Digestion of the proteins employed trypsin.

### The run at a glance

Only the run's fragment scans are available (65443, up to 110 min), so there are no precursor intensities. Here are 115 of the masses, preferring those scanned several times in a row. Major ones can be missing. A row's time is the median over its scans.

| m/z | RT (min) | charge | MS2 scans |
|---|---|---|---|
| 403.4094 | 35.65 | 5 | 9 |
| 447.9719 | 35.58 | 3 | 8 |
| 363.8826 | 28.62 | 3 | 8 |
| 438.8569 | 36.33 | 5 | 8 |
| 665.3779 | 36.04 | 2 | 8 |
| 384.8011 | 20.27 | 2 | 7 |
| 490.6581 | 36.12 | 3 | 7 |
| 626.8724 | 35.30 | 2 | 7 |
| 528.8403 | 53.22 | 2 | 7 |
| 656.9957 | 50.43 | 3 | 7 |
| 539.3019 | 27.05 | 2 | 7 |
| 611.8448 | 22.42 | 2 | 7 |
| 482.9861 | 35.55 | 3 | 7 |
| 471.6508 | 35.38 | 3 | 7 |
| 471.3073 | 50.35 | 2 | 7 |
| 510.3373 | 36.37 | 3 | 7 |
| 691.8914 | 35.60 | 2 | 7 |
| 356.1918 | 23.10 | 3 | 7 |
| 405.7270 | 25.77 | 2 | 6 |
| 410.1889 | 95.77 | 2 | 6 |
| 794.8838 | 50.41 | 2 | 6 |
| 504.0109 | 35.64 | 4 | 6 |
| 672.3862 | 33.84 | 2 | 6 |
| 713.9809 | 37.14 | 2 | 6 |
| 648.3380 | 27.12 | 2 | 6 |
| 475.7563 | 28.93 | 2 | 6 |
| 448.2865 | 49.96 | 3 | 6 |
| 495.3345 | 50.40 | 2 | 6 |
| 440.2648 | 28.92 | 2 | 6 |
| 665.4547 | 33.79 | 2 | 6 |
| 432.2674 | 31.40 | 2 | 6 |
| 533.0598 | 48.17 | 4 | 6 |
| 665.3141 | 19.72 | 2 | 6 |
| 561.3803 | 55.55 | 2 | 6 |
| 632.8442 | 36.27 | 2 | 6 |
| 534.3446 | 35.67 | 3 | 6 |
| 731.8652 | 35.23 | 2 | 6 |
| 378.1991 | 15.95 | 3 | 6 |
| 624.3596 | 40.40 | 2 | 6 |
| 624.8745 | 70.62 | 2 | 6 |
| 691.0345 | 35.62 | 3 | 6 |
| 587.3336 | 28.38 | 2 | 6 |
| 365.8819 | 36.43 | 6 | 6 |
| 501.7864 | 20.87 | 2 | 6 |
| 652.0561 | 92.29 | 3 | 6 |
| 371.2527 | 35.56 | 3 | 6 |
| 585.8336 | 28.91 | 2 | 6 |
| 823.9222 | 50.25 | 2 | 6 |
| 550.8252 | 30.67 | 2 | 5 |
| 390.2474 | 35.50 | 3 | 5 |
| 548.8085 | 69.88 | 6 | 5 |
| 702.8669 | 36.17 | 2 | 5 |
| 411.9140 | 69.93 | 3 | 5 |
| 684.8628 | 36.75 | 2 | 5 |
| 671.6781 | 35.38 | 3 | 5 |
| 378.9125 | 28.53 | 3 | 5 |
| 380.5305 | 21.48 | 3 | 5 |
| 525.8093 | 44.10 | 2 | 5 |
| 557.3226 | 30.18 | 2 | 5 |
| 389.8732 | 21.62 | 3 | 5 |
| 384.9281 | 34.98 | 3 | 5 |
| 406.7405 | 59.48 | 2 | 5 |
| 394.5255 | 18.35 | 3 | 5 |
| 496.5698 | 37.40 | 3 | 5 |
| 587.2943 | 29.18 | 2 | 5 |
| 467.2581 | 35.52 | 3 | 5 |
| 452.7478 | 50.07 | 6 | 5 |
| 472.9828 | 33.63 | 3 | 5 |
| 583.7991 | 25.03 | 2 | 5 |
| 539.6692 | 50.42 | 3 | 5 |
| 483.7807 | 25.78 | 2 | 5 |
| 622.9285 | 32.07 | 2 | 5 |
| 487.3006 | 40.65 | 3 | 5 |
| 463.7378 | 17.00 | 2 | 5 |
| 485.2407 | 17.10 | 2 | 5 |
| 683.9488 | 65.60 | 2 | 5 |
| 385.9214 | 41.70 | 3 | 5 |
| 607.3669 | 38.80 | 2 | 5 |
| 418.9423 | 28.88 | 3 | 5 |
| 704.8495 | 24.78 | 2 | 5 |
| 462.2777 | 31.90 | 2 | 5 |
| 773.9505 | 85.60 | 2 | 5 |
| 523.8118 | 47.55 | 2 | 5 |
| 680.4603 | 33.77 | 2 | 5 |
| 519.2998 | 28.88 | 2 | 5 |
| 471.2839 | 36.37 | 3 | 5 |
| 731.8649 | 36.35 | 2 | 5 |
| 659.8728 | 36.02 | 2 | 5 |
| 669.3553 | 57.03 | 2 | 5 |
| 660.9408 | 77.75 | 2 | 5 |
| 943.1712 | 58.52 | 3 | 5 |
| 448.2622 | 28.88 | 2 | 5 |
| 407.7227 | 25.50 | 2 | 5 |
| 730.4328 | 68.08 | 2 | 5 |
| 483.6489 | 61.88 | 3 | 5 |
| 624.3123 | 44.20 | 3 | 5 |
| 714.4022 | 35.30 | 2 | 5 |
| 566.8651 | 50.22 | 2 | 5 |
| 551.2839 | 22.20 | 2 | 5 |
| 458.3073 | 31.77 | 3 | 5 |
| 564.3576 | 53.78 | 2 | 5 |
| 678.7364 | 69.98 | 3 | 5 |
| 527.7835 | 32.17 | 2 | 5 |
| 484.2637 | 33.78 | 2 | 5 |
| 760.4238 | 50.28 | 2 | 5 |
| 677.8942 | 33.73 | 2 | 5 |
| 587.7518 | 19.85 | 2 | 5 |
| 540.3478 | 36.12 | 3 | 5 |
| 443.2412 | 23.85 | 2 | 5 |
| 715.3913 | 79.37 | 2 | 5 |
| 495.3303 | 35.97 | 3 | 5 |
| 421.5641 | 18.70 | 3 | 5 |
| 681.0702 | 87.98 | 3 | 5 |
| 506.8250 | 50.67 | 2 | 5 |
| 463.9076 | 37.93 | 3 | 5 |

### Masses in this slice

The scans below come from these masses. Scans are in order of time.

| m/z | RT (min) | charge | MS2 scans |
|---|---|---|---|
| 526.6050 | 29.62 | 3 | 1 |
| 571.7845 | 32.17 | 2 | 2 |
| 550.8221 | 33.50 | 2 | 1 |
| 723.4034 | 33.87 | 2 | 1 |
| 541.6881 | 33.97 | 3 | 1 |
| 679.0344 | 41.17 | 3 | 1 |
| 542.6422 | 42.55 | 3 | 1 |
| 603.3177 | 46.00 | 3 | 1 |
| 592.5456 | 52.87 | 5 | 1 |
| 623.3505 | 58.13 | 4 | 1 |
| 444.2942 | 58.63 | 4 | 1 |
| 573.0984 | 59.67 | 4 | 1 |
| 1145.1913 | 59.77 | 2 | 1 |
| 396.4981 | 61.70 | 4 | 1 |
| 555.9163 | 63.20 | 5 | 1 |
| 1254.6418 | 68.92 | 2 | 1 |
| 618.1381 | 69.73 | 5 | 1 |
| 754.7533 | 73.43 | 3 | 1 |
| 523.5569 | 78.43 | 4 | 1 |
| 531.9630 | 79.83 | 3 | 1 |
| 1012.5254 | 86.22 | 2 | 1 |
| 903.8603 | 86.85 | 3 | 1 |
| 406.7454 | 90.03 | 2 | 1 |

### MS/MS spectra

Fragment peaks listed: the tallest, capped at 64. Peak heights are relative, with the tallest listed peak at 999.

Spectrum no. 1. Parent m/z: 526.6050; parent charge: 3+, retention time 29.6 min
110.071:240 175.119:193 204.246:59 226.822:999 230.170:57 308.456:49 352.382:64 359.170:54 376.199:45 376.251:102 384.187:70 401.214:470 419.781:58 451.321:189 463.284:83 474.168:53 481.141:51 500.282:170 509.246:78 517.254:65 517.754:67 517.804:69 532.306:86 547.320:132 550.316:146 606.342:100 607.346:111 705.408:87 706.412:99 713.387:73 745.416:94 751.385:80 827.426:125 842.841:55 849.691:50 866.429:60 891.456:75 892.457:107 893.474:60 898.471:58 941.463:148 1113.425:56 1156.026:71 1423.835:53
Assignment: [+304.2071]-ASSYNNHVPER
Assignment confidence: confident
Fragment annotation: y1 +R 175.119, y3 +PE 401.214, y4 +V 500.282, y6 +NH 751.385, y6++ 376.199, b1 +[+304.2071]-A 376.251, b2 +S 463.284, b3 +S 550.316, b4 +Y 713.387, b5 +N 827.426, b6 +N 941.463, y3-NH3 384.187, b3-H2O 532.306, Imm-H 110.071

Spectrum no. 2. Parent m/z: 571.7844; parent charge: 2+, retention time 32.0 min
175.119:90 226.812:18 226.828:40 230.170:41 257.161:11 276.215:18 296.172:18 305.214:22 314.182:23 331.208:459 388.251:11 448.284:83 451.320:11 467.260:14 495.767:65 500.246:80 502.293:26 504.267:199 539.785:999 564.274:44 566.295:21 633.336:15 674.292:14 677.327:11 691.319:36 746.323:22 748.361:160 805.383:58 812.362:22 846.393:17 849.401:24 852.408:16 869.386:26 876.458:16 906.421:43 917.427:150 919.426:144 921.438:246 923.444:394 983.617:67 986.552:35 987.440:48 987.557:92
Assignment: [+304.2071]-M[+15.9949]NMDGVR
Assignment confidence: confident
Fragment annotation: y1 +R 175.119, y3 +GV 331.208, y6 +NMD 691.319, b2 +[+304.2071]-M[+15.9949]N 566.295, b4 +MD 812.362, b5 +G 869.386, y2-NH3 257.161, y3-NH3 314.182, y6-NH3 674.292, b2-CH4SO 502.293, b3-CH4SO 633.336, b4-CH4SO 748.361, b5-CH4SO 805.383, prec-CH4SO++ 539.785, tag ion 305.214

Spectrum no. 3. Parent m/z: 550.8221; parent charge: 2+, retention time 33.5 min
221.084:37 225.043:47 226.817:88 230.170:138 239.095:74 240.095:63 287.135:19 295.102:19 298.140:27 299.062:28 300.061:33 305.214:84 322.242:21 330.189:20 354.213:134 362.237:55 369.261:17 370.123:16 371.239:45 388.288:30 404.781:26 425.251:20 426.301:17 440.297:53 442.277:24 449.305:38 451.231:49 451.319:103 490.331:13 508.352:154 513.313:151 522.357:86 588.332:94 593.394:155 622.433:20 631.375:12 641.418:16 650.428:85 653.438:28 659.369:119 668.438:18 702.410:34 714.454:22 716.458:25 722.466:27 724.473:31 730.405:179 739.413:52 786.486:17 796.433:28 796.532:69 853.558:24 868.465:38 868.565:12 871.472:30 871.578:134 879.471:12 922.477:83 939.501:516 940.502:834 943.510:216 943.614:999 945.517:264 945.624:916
Assignment: [+304.2071]-GPEAAPVR
Assignment confidence: fairly confident
Fragment annotation: y3 +PVR 371.239, y4 +A 442.277, y5 +A 513.313, y7 +PE 739.413, b1 +[+304.2071]-G 362.237, b3 +PE 588.332, b4 +A 659.369, b5 +A 730.405, y3-NH3 354.213, y4-NH3 425.251, a4 631.375, a5 702.410, tag ion 305.214

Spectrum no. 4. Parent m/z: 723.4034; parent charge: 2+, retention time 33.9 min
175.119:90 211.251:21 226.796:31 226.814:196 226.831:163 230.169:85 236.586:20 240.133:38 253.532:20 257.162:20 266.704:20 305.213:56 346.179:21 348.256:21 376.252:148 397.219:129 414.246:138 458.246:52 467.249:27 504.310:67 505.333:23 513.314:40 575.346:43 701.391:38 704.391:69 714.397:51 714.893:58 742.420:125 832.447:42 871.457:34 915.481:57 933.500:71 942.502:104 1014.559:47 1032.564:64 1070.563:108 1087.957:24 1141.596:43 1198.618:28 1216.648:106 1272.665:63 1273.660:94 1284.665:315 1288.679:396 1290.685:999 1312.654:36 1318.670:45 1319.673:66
Assignment: [+304.2071]-AQAEQTVPAAR
Assignment confidence: confident
Fragment annotation: y1 +R 175.119, y4 +PAA 414.246, y5 +V 513.314, y5++ 257.162, y7 +QT 742.420, y8 +E 871.457, y9 +A 942.502, y10 +Q 1070.563, b1 +[+304.2071]-A 376.252, b2 +Q 504.310, b3 +A 575.346, b4 +E 704.391, b5 +Q 832.447, b6 +T 933.500, b7 +V 1032.564, y4-NH3 397.219, b6-H2O 915.481, b7-H2O 1014.559, a1 348.256, prec-H2O++ 714.397, prec-NH3++ 714.893, internal-PAA 240.133, tag ion 305.213

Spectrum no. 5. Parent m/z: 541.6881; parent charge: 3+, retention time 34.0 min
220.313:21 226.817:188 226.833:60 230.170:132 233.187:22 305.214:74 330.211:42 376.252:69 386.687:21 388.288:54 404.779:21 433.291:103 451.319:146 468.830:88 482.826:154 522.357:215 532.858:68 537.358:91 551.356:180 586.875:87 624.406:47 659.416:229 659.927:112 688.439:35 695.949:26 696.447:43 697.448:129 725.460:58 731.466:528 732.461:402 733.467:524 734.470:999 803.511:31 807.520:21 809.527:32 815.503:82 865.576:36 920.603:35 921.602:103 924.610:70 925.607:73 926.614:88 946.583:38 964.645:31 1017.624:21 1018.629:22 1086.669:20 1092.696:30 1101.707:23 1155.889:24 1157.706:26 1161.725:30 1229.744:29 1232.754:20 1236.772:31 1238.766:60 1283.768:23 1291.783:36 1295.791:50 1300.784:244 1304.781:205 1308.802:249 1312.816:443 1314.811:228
Assignment: [+304.2071]-AK[+304.2071]GVHAK[+304.2071]
Assignment confidence: confident
Fragment annotation: y1 +K[+304.2071] 451.319, y2 +A 522.357, y3 +H 659.416, y3++ 330.211, y5 +GV 815.503, y6++ +K[+304.2071] 624.406, b1 +[+304.2071]-A 376.252, b2++ +K[+304.2071] 404.779, b3 +G 865.576, b3++ 433.291, b4 +V 964.645, b4++ 482.826, b5 +H 1101.707, b5++ 551.356, b6++ +A 586.875, tag ion 305.214

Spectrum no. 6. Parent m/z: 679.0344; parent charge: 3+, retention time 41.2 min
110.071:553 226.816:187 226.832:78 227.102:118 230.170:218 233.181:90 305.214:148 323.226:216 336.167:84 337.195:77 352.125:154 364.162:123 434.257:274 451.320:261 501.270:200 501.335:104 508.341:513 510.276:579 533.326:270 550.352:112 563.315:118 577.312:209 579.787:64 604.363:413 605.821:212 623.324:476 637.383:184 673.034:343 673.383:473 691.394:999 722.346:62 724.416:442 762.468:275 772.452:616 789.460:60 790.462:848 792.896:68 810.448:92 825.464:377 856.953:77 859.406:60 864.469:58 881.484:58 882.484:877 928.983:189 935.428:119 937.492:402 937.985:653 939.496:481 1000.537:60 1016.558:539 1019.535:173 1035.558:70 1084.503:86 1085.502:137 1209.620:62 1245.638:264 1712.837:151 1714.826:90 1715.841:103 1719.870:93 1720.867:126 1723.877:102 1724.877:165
Assignment: [+304.2071]-EVASVPEHGTSEGK[+304.2071]
Assignment confidence: confident
Fragment annotation: y1 +K[+304.2071] 451.320, y2 +G 508.341, y3 +E 637.383, y4 +S 724.416, y5 +T 825.464, y6 +G 882.484, y7 +H 1019.535, y7++ 510.276, y9 +PE 1245.638, y9++ 623.324, b1 +[+304.2071]-E 434.257, b2 +V 533.326, b3 +A 604.363, b4 +S 691.394, b5 +V 790.462, b7 +PE 1016.558, b8++ +H 577.312, b9++ +G 605.821, b13++ 792.896, y6-H2O 864.469, y7-H2O++ 501.270, b4-H2O 673.383, b5-H2O 772.452, a5 762.468, prec-H2O+++ 673.034, internal-PE 227.102, internal-PEH 364.162, Imm-H 110.071, tag ion 305.214

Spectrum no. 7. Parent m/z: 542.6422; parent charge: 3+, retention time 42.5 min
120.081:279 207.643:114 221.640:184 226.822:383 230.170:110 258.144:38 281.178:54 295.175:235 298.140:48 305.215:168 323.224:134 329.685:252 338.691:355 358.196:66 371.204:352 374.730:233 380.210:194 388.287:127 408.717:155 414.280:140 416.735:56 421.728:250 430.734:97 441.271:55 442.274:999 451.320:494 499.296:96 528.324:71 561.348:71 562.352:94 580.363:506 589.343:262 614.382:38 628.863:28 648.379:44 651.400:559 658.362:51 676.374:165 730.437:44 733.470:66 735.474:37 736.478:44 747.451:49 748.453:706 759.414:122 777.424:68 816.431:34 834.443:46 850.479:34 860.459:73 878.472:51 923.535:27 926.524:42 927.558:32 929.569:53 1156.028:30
Assignment: [+304.2071]-HFSTTPAEK[+304.2071]
Assignment confidence: confident
Fragment annotation: y1 +K[+304.2071] 451.320, y2 +E 580.363, y3 +A 651.400, y4 +P 748.453, y4++ 374.730, b1 +[+304.2071]-H 442.274, b1++ 221.640, b2 +F 589.343, b2++ 295.175, b3 +S 676.374, b3++ 338.691, b4 +T 777.424, b5 +T 878.472, y2-H2O 562.352, y4-H2O 730.437, b3-H2O 658.362, b3-H2O++ 329.685, b4-H2O 759.414, b4-H2O++ 380.210, b5-H2O 860.459, b5-H2O++ 430.734, a1 414.280, a2 561.348, a3 648.379, a5 850.479, internal-PAE 298.140, Imm-F 120.081, tag ion 305.215

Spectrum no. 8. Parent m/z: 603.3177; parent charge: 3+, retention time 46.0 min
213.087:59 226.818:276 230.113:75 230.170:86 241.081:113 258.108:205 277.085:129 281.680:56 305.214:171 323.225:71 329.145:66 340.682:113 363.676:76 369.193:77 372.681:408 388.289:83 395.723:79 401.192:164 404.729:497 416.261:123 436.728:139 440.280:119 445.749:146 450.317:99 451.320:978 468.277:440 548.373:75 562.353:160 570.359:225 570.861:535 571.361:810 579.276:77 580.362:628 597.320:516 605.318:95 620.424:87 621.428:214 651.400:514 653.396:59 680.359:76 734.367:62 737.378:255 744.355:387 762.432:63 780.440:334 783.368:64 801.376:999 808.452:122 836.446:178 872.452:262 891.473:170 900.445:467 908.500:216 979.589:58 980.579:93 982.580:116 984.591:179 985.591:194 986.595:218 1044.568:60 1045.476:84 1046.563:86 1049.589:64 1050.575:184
Assignment: [+304.2071]-YEM[+15.9949]GVQEAEK[+304.2071]
Assignment confidence: confident
Fragment annotation: y1 +K[+304.2071] 451.320, y2 +E 580.362, y3 +A 651.400, y4 +E 780.440, y5 +Q 908.500, b1 +[+304.2071]-Y 468.277, b2 +E 597.320, b3 +M[+15.9949] 744.355, b4 +G 801.376, b5 +V 900.445, y2-H2O 562.353, y2-H2O++ 281.680, y4-H2O 762.432, y5-NH3 891.473, y5-H2O++ 445.749, b3-CH4SO 680.359, b4-CH4SO 737.378, b4-H2O 783.368, b5-CH4SO 836.446, a1 440.280, a5 872.452, internal-QE-CO 230.113, internal-QE 258.108, internal-EM[+15.9949] 277.085, internal-QEA 329.145, tag ion 305.214

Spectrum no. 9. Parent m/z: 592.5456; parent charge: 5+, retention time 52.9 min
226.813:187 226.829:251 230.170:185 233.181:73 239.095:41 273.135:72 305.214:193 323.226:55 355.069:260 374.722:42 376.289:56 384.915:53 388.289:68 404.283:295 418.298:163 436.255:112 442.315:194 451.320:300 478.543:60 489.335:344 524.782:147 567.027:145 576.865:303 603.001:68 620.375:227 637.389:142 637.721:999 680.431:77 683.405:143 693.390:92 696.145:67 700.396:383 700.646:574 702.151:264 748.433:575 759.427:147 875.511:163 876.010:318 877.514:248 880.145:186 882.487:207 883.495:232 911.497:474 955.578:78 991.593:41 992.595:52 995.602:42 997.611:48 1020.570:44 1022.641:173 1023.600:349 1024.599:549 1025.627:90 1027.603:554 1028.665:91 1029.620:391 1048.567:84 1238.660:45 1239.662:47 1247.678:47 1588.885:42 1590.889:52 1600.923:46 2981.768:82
Assignment: [+304.2071]-LAMQYHPDK[+304.2071]NPGDK[+304.2071]K[+304.2071]
Assignment confidence: confident
Fragment annotation: y1 +K[+304.2071] 451.320, y2++ +K[+304.2071] 442.315, y5++ +PGD 576.865, y5+++ 384.915, y7+++ +K[+304.2071]N 567.027, y9+++ +PD 637.721, y10++ +H 1024.599, y10+++ 683.405, b1 +[+304.2071]-L 418.298, b2 +A 489.335, b3 +M 620.375, b4 +Q 748.433, b5 +Y 911.497, b6++ +H 524.782, b10+++ 603.001, internal-PDK[+304.2071]N 759.427, tag ion 305.214

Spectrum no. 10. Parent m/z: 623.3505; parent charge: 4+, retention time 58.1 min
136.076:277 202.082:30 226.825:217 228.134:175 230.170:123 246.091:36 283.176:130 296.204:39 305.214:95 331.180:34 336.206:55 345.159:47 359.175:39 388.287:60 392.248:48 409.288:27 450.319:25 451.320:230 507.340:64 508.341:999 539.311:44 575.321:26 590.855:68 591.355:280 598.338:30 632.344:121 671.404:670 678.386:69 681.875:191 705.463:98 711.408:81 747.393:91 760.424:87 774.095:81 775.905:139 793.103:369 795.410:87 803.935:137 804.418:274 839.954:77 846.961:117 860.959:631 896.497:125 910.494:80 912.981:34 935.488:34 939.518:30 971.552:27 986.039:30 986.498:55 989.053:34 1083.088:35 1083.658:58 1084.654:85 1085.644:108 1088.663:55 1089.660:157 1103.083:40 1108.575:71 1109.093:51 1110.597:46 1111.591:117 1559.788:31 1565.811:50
Assignment: LGGMVWRADTK[+304.2071]SNVYGK[+304.2071]
Assignment confidence: confident
Fragment annotation: y1 +K[+304.2071] 451.320, y2 +G 508.341, y3 +Y 671.404, y3++ 336.206, y6 +SNV 971.552, y12+++ 678.386, y13+++ +V 711.408, y15+++ +GM 774.095, y16+++ +G 793.103, b3 +LGG 228.134, b4 +M 359.175, b11++ 760.424, b12++ +S 803.935, b13++ +N 860.959, b14++ +V 910.494, a4 331.180, internal-SN 202.082, internal-GGM 246.091, internal-GGMV 345.159, Imm-Y 136.076, tag ion 305.214

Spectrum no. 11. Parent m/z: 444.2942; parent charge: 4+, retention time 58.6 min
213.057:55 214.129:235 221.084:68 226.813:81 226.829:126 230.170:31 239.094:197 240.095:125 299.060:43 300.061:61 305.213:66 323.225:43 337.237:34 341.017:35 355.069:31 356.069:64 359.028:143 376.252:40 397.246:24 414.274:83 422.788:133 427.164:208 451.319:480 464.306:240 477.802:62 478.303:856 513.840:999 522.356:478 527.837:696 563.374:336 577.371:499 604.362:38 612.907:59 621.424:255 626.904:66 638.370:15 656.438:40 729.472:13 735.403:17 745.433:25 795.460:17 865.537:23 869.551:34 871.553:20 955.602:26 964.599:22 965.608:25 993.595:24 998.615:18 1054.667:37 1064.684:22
Assignment: [+304.2071]-VIRPGQVVVAK[+304.2071]
Assignment confidence: confident
Fragment annotation: y1 +K[+304.2071] 451.319, y2 +A 522.356, y3 +V 621.424, b3++ +[+304.2071]-VIR 337.237, b5++ +PG 414.274, b6 +Q 955.602, b6++ 478.303, b7 +V 1054.667, b7++ 527.837, b8++ +V 577.371, b9++ +V 626.904, b3-NH3 656.438, tag ion 305.213

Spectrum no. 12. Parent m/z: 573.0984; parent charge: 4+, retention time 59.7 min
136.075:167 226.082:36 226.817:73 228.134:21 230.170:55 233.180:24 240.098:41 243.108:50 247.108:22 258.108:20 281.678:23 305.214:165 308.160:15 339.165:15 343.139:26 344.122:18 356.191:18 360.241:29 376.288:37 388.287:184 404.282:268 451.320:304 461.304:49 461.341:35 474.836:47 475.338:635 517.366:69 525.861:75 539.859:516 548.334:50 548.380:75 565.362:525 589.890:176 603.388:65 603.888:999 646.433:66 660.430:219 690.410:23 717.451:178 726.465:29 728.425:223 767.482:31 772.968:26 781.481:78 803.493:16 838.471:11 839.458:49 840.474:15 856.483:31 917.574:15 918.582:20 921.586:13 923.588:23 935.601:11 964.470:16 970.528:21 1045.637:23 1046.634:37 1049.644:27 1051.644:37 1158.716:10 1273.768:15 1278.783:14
Assignment: [+304.2071]-VLK[+304.2071]EQINQYNK[+304.2071]
Assignment confidence: confident
Fragment annotation: y1 +K[+304.2071] 451.320, y2 +N 565.362, y3 +Y 728.425, y4 +Q 856.483, y5 +N 970.528, b1 +[+304.2071]-V 404.282, b2 +L 517.366, b3++ +K[+304.2071] 475.338, b4++ +E 539.859, b5++ +Q 603.888, b6++ +I 660.430, b7++ +N 717.451, b8++ +Q 781.481, y2-NH3 548.334, y4-H2O 838.471, y4-NH3 839.458, b8-NH3++ 772.968, a1 376.288, internal-IN 228.134, internal-EQ-H2O 240.098, internal-NQ 243.108, internal-EQ 258.108, internal-QIN 356.191, internal-K[+304.2071]EQ 690.410, internal-LK[+304.2071]EQ 803.493, Imm-Y 136.075, tag ion 305.214

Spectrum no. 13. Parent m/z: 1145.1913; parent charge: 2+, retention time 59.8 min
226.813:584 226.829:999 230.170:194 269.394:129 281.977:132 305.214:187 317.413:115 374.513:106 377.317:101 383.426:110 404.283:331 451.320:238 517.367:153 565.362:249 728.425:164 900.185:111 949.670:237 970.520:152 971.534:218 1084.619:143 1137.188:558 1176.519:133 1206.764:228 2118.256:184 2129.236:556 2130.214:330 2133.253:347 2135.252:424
The same neutral mass as scan 12, in a different charge state and at about the same time. Recurring here: that scan's b1, b2, y1, y2, y3 and y5.
Assignment: [+304.2071]-VLK[+304.2071]EQINQYNK[+304.2071]
Assignment confidence: confident
Fragment annotation: y1 +K[+304.2071] 451.320, y2 +N 565.362, y3 +Y 728.425, y5 +NQ 970.520, b1 +[+304.2071]-V 404.283, b2 +L 517.367, b3 +K[+304.2071] 949.670, b5 +EQ 1206.764, tag ion 305.214

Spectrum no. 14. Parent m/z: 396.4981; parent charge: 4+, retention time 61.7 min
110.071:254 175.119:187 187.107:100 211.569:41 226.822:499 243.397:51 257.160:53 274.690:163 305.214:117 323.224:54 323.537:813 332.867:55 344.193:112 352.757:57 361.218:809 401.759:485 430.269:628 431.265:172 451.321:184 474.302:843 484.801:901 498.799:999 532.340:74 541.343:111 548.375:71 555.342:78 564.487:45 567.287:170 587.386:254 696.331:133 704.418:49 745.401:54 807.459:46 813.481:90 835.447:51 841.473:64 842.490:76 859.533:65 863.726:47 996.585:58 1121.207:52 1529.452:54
Assignment: [+304.2071]-IRIDGHLISVR
Assignment confidence: confident
Fragment annotation: y1 +R 175.119, y3 +SV 361.218, y4 +I 474.302, y5 +L 587.386, b4++ 401.759, b5 +G 859.533, b5++ 430.269, b6 +H 996.585, b6++ 498.799, b6+++ 332.867, b7++ +L 555.342, y2-NH3 257.160, y3-NH3 344.193, internal-SV 187.107, Imm-H 110.071, tag ion 305.214

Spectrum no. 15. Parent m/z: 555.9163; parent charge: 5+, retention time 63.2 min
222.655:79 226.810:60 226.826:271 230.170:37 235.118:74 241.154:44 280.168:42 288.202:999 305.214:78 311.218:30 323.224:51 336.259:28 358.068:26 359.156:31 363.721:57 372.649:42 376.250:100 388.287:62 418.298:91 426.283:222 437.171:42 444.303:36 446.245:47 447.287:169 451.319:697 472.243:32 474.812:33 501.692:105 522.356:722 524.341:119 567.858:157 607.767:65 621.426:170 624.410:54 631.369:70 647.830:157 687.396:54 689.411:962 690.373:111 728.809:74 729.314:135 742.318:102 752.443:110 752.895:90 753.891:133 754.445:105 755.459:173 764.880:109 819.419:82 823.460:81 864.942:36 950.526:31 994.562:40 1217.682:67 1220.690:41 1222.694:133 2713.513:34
Assignment: [+304.2071]-K[+304.2071]NPVSIPHTVWYADDIRR
Assignment confidence: fairly confident
Fragment annotation: y3 +IRR 444.303, y3++ 222.655, y4++ +D 280.168, y10++ 647.830, y12++ +PH 764.880, y14++ +SI 864.942, b2++ +[+304.2071]-K[+304.2071]N 426.283, b3++ +P 474.812, b4++ +V 524.341, b5++ +S 567.858, tag ion 305.214

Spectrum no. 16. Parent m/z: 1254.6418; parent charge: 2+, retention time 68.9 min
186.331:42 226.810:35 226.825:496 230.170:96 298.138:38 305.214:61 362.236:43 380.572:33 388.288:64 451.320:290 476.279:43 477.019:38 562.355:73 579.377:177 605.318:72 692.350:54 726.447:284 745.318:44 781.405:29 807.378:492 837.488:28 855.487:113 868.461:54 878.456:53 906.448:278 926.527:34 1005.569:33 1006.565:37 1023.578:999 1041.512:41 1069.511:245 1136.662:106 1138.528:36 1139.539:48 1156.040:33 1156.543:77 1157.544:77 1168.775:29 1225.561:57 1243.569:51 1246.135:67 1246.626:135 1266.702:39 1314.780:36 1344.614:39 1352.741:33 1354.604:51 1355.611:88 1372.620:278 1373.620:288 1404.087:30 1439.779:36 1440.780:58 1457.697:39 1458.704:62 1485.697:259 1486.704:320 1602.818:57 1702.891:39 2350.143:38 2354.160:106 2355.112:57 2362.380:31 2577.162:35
Assignment: [+304.2071]-GNESDVYSSEIPAEFQK[+304.2071]
Assignment confidence: confident
Fragment annotation: y1 +K[+304.2071] 451.320, y2 +Q 579.377, y3 +F 726.447, y4 +E 855.487, y5 +A 926.527, y6 +P 1023.578, y7 +I 1136.662, y9 +SE 1352.741, y10 +S 1439.779, y11 +Y 1602.818, b1 +[+304.2071]-G 362.236, b2 +N 476.279, b3 +E 605.318, b4 +S 692.350, b5 +D 807.378, b6 +V 906.448, b7 +Y 1069.511, b8 +S 1156.543, b9 +S 1243.569, b10 +E 1372.620, b11 +I 1485.697, y2-NH3 562.355, y4-H2O 837.488, y6-H2O 1005.569, b8-H2O 1138.528, b9-H2O 1225.561, b10-H2O 1354.604, a6 878.456, a7 1041.512, a10 1344.614, a11 1457.697, prec-NH3++ 1246.135, internal-PAE 298.138, tag ion 305.214, y6-H2O isotope 1006.565, b8-H2O isotope 1139.539, b8 isotope 1157.544, b10 isotope 1373.620, y10 isotope 1440.780, a11 isotope 1458.704, b11 isotope 1486.704

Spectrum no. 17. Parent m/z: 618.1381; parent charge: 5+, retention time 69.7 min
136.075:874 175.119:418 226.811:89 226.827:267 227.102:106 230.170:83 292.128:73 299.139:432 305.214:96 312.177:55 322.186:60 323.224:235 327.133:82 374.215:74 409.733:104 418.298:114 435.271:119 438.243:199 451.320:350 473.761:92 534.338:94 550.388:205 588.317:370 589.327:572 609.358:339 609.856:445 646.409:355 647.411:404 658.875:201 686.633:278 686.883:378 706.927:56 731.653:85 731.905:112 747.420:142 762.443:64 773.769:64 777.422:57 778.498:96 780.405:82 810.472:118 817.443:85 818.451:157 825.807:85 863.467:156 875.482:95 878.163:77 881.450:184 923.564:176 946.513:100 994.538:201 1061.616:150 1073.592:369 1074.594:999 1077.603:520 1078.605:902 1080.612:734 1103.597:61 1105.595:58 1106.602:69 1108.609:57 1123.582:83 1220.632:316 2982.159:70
Assignment: [+304.2071]-YYQGTPSPVK[+304.2071]HPELTDMVIFR
Assignment confidence: fairly confident
Fragment annotation: y1 +R 175.119, y2 +F 322.186, y3 +I 435.271, y4 +V 534.338, y6 +DM 780.405, y7 +T 881.450, y8 +L 994.538, y9 +E 1123.582, y10 +P 1220.632, b14++ 1103.597, Imm-Y 136.075, tag ion 305.214
Further peaks fit a co-eluting peptide: [+304.2071]-ALEEAGAEVEVK[+304.2071], charge 3, m/z 618.36; its peaks: y1 451.320, y2 550.388, b4 747.420, y4 778.498, b5 818.451, b6 875.482, b7 946.513

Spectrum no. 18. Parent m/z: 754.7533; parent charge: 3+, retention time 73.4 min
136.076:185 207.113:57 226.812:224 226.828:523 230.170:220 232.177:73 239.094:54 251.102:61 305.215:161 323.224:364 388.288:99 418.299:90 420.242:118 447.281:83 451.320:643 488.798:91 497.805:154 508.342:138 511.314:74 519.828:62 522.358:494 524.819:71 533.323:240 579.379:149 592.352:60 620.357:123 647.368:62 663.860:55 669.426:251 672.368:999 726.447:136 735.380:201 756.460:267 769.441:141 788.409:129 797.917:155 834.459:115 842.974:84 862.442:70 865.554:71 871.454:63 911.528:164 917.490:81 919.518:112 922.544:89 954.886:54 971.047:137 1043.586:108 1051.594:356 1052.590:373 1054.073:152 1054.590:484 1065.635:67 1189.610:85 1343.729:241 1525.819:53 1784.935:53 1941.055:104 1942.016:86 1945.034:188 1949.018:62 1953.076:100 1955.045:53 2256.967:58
Assignment: [+304.2071]-RFATITAYDYSFAK[+304.2071]
Assignment confidence: confident
Fragment annotation: y1 +K[+304.2071] 451.320, y2 +A 522.358, y3 +F 669.426, y4 +S 756.460, y5 +Y 919.518, b5++ 447.281, b6++ +T 497.805, b7 +A 1065.635, b7++ 533.323, b9 +YD 1343.729, b9++ 672.368, b6-H2O++ 488.798, b9-NH3++ 663.860, b11-H2O++ 788.409, b12-NH3++ 862.442, Imm-Y 136.076, tag ion 305.215

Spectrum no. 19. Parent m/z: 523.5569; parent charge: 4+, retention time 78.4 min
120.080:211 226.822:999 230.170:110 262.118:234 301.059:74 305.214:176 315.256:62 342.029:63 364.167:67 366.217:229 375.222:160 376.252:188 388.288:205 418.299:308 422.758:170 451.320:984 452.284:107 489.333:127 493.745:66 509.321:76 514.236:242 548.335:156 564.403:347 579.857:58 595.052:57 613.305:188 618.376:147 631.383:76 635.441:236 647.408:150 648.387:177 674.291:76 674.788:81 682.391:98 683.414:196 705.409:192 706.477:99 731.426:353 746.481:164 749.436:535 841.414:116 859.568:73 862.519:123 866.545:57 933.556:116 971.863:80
Assignment: [+304.2071]-ALESLK[+304.2071]DLVSHDR
Assignment confidence: confident
Fragment annotation: y4 514.236, y5 +V 613.305, y7 +DL 841.414, b1 +[+304.2071]-A 376.252, b2 +L 489.333, b3 +E 618.376, b4 +S 705.409, b7++ +LK[+304.2071]D 683.414, tag ion 305.214

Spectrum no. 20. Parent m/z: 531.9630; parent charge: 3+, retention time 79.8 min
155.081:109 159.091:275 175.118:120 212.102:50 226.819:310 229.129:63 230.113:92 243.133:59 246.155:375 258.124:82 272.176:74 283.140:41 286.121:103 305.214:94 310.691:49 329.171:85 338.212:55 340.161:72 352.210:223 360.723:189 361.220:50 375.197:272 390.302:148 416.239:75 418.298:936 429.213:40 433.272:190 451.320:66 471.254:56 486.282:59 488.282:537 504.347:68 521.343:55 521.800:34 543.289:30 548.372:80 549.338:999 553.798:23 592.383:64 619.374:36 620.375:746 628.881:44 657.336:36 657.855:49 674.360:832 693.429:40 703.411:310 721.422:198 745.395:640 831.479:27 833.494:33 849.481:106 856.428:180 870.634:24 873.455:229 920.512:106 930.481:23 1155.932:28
Assignment: [+304.2071]-LMATQAWLEAR
Assignment confidence: confident
Fragment annotation: y1 +R 175.118, y2 +A 246.155, y3 +E 375.197, y4 +L 488.282, y5 +W 674.360, y6 +A 745.395, y7 +Q 873.455, b1 +[+304.2071]-L 418.298, b2 +M 549.338, b3 +A 620.375, b4 +T 721.422, b5 +Q 849.481, b6 +A 920.512, y2-NH3 229.129, y4-NH3 471.254, y5-NH3 657.336, y5-NH3++ 329.171, y7-NH3 856.428, b4-H2O 703.411, a1 390.302, a2 521.343, a3 592.383, a4 693.429, internal-TQ-H2O 212.102, internal-TQ 230.113, internal-LE 243.133, internal-AW 258.124, internal-WLE 429.213, Imm-W 159.091, tag ion 305.214

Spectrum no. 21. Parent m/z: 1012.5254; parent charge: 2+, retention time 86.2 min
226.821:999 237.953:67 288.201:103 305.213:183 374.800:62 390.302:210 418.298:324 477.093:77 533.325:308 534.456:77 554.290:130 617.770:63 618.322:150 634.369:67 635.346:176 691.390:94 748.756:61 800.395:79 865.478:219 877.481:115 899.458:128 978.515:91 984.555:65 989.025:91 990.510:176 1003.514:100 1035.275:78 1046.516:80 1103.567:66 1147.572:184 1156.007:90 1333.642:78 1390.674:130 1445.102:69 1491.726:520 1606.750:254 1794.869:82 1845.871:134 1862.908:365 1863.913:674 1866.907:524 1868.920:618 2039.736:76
Assignment: [+304.2071]-IDTGWTFYTPYSIR
Assignment confidence: confident
Fragment annotation: y2 +IR 288.201, y5 +PYS 635.346, y7 +YT 899.458, y8 +F 1046.516, y9 +T 1147.572, y10 +W 1333.642, y11 +G 1390.674, y12 +T 1491.726, y13 +D 1606.750, b1 +[+304.2071]-I 418.298, b2 +D 533.325, b3 +T 634.369, b4 +G 691.390, b5 +W 877.481, b6 +T 978.515, y5-NH3 618.322, a1 390.302, prec-H2O++ 1003.514, tag ion 305.213

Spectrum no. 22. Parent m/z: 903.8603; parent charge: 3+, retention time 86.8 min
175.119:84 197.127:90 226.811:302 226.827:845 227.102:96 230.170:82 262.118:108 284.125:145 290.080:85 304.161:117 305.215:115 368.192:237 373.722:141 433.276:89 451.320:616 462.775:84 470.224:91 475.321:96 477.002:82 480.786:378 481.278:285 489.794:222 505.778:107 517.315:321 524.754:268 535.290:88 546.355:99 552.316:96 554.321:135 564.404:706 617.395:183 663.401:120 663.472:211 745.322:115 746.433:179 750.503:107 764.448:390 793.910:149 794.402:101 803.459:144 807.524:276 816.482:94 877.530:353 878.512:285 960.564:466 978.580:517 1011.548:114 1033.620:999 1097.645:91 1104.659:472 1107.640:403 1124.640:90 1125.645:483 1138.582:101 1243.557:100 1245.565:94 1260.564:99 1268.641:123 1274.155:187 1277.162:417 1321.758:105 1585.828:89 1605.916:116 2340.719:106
Assignment: [+304.2071]-GLTSTITFPVGNIAPEGSVIK[+304.2071]
Assignment confidence: confident
Fragment annotation: y1 +K[+304.2071] 451.320, y2 +I 564.404, y3 +V 663.472, y4 +S 750.503, y5 +G 807.524, y7 +PE 1033.620, y7++ 517.315, y8 +A 1104.659, b2 +[+304.2071]-GL 475.321, b4 +TS 663.401, b5 +T 764.448, b6 +I 877.530, b7 +T 978.580, b8 +F 1125.645, b10 +PV 1321.758, b13 +GNI 1605.916, b5-H2O 746.433, b7-H2O 960.564, b8-H2O 1107.640, a8 1097.645, internal-PV 197.127, internal-PE 227.102, internal-PEG 284.125, internal-PVGN 368.192, internal-PEGSV 470.224, internal-PVGNI 481.278, internal-PVGNIA 552.316, tag ion 305.215

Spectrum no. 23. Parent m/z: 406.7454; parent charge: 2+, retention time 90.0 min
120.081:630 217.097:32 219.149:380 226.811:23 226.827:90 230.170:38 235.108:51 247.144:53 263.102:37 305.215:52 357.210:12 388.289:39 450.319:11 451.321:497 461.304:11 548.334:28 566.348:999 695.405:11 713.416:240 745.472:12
Assignment: none found

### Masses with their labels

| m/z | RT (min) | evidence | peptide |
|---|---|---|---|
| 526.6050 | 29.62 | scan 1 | [+304.2071]-ASSYNNHVPER |
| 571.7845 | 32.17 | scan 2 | [+304.2071]-M[+15.9949]NMDGVR |
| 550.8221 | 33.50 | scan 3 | [+304.2071]-GPEAAPVR |
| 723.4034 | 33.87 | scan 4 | [+304.2071]-AQAEQTVPAAR |
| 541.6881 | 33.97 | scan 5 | [+304.2071]-AK[+304.2071]GVHAK[+304.2071] |
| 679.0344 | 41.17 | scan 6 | [+304.2071]-EVASVPEHGTSEGK[+304.2071] |
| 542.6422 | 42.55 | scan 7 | [+304.2071]-HFSTTPAEK[+304.2071] |
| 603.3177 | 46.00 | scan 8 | [+304.2071]-YEM[+15.9949]GVQEAEK[+304.2071] |
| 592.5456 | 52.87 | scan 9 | [+304.2071]-LAMQYHPDK[+304.2071]NPGDK[+304.2071]K[+304.2071] |
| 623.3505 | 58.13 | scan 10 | LGGMVWRADTK[+304.2071]SNVYGK[+304.2071] |
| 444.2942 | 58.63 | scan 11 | [+304.2071]-VIRPGQVVVAK[+304.2071] |
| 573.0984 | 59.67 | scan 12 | [+304.2071]-VLK[+304.2071]EQINQYNK[+304.2071] |
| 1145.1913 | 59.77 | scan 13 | [+304.2071]-VLK[+304.2071]EQINQYNK[+304.2071] |
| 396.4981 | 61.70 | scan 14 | [+304.2071]-IRIDGHLISVR |
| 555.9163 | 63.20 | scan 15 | [+304.2071]-K[+304.2071]NPVSIPHTVWYADDIRR |
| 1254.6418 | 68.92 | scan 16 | [+304.2071]-GNESDVYSSEIPAEFQK[+304.2071] |
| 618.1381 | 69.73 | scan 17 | [+304.2071]-YYQGTPSPVK[+304.2071]HPELTDMVIFR |
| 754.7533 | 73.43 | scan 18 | [+304.2071]-RFATITAYDYSFAK[+304.2071] |
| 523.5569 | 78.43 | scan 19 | [+304.2071]-ALESLK[+304.2071]DLVSHDR |
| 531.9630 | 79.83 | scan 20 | [+304.2071]-LMATQAWLEAR |
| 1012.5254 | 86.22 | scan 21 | [+304.2071]-IDTGWTFYTPYSIR |
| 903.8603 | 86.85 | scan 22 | [+304.2071]-GLTSTITFPVGNIAPEGSVIK[+304.2071] |
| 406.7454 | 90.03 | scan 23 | unlabelled |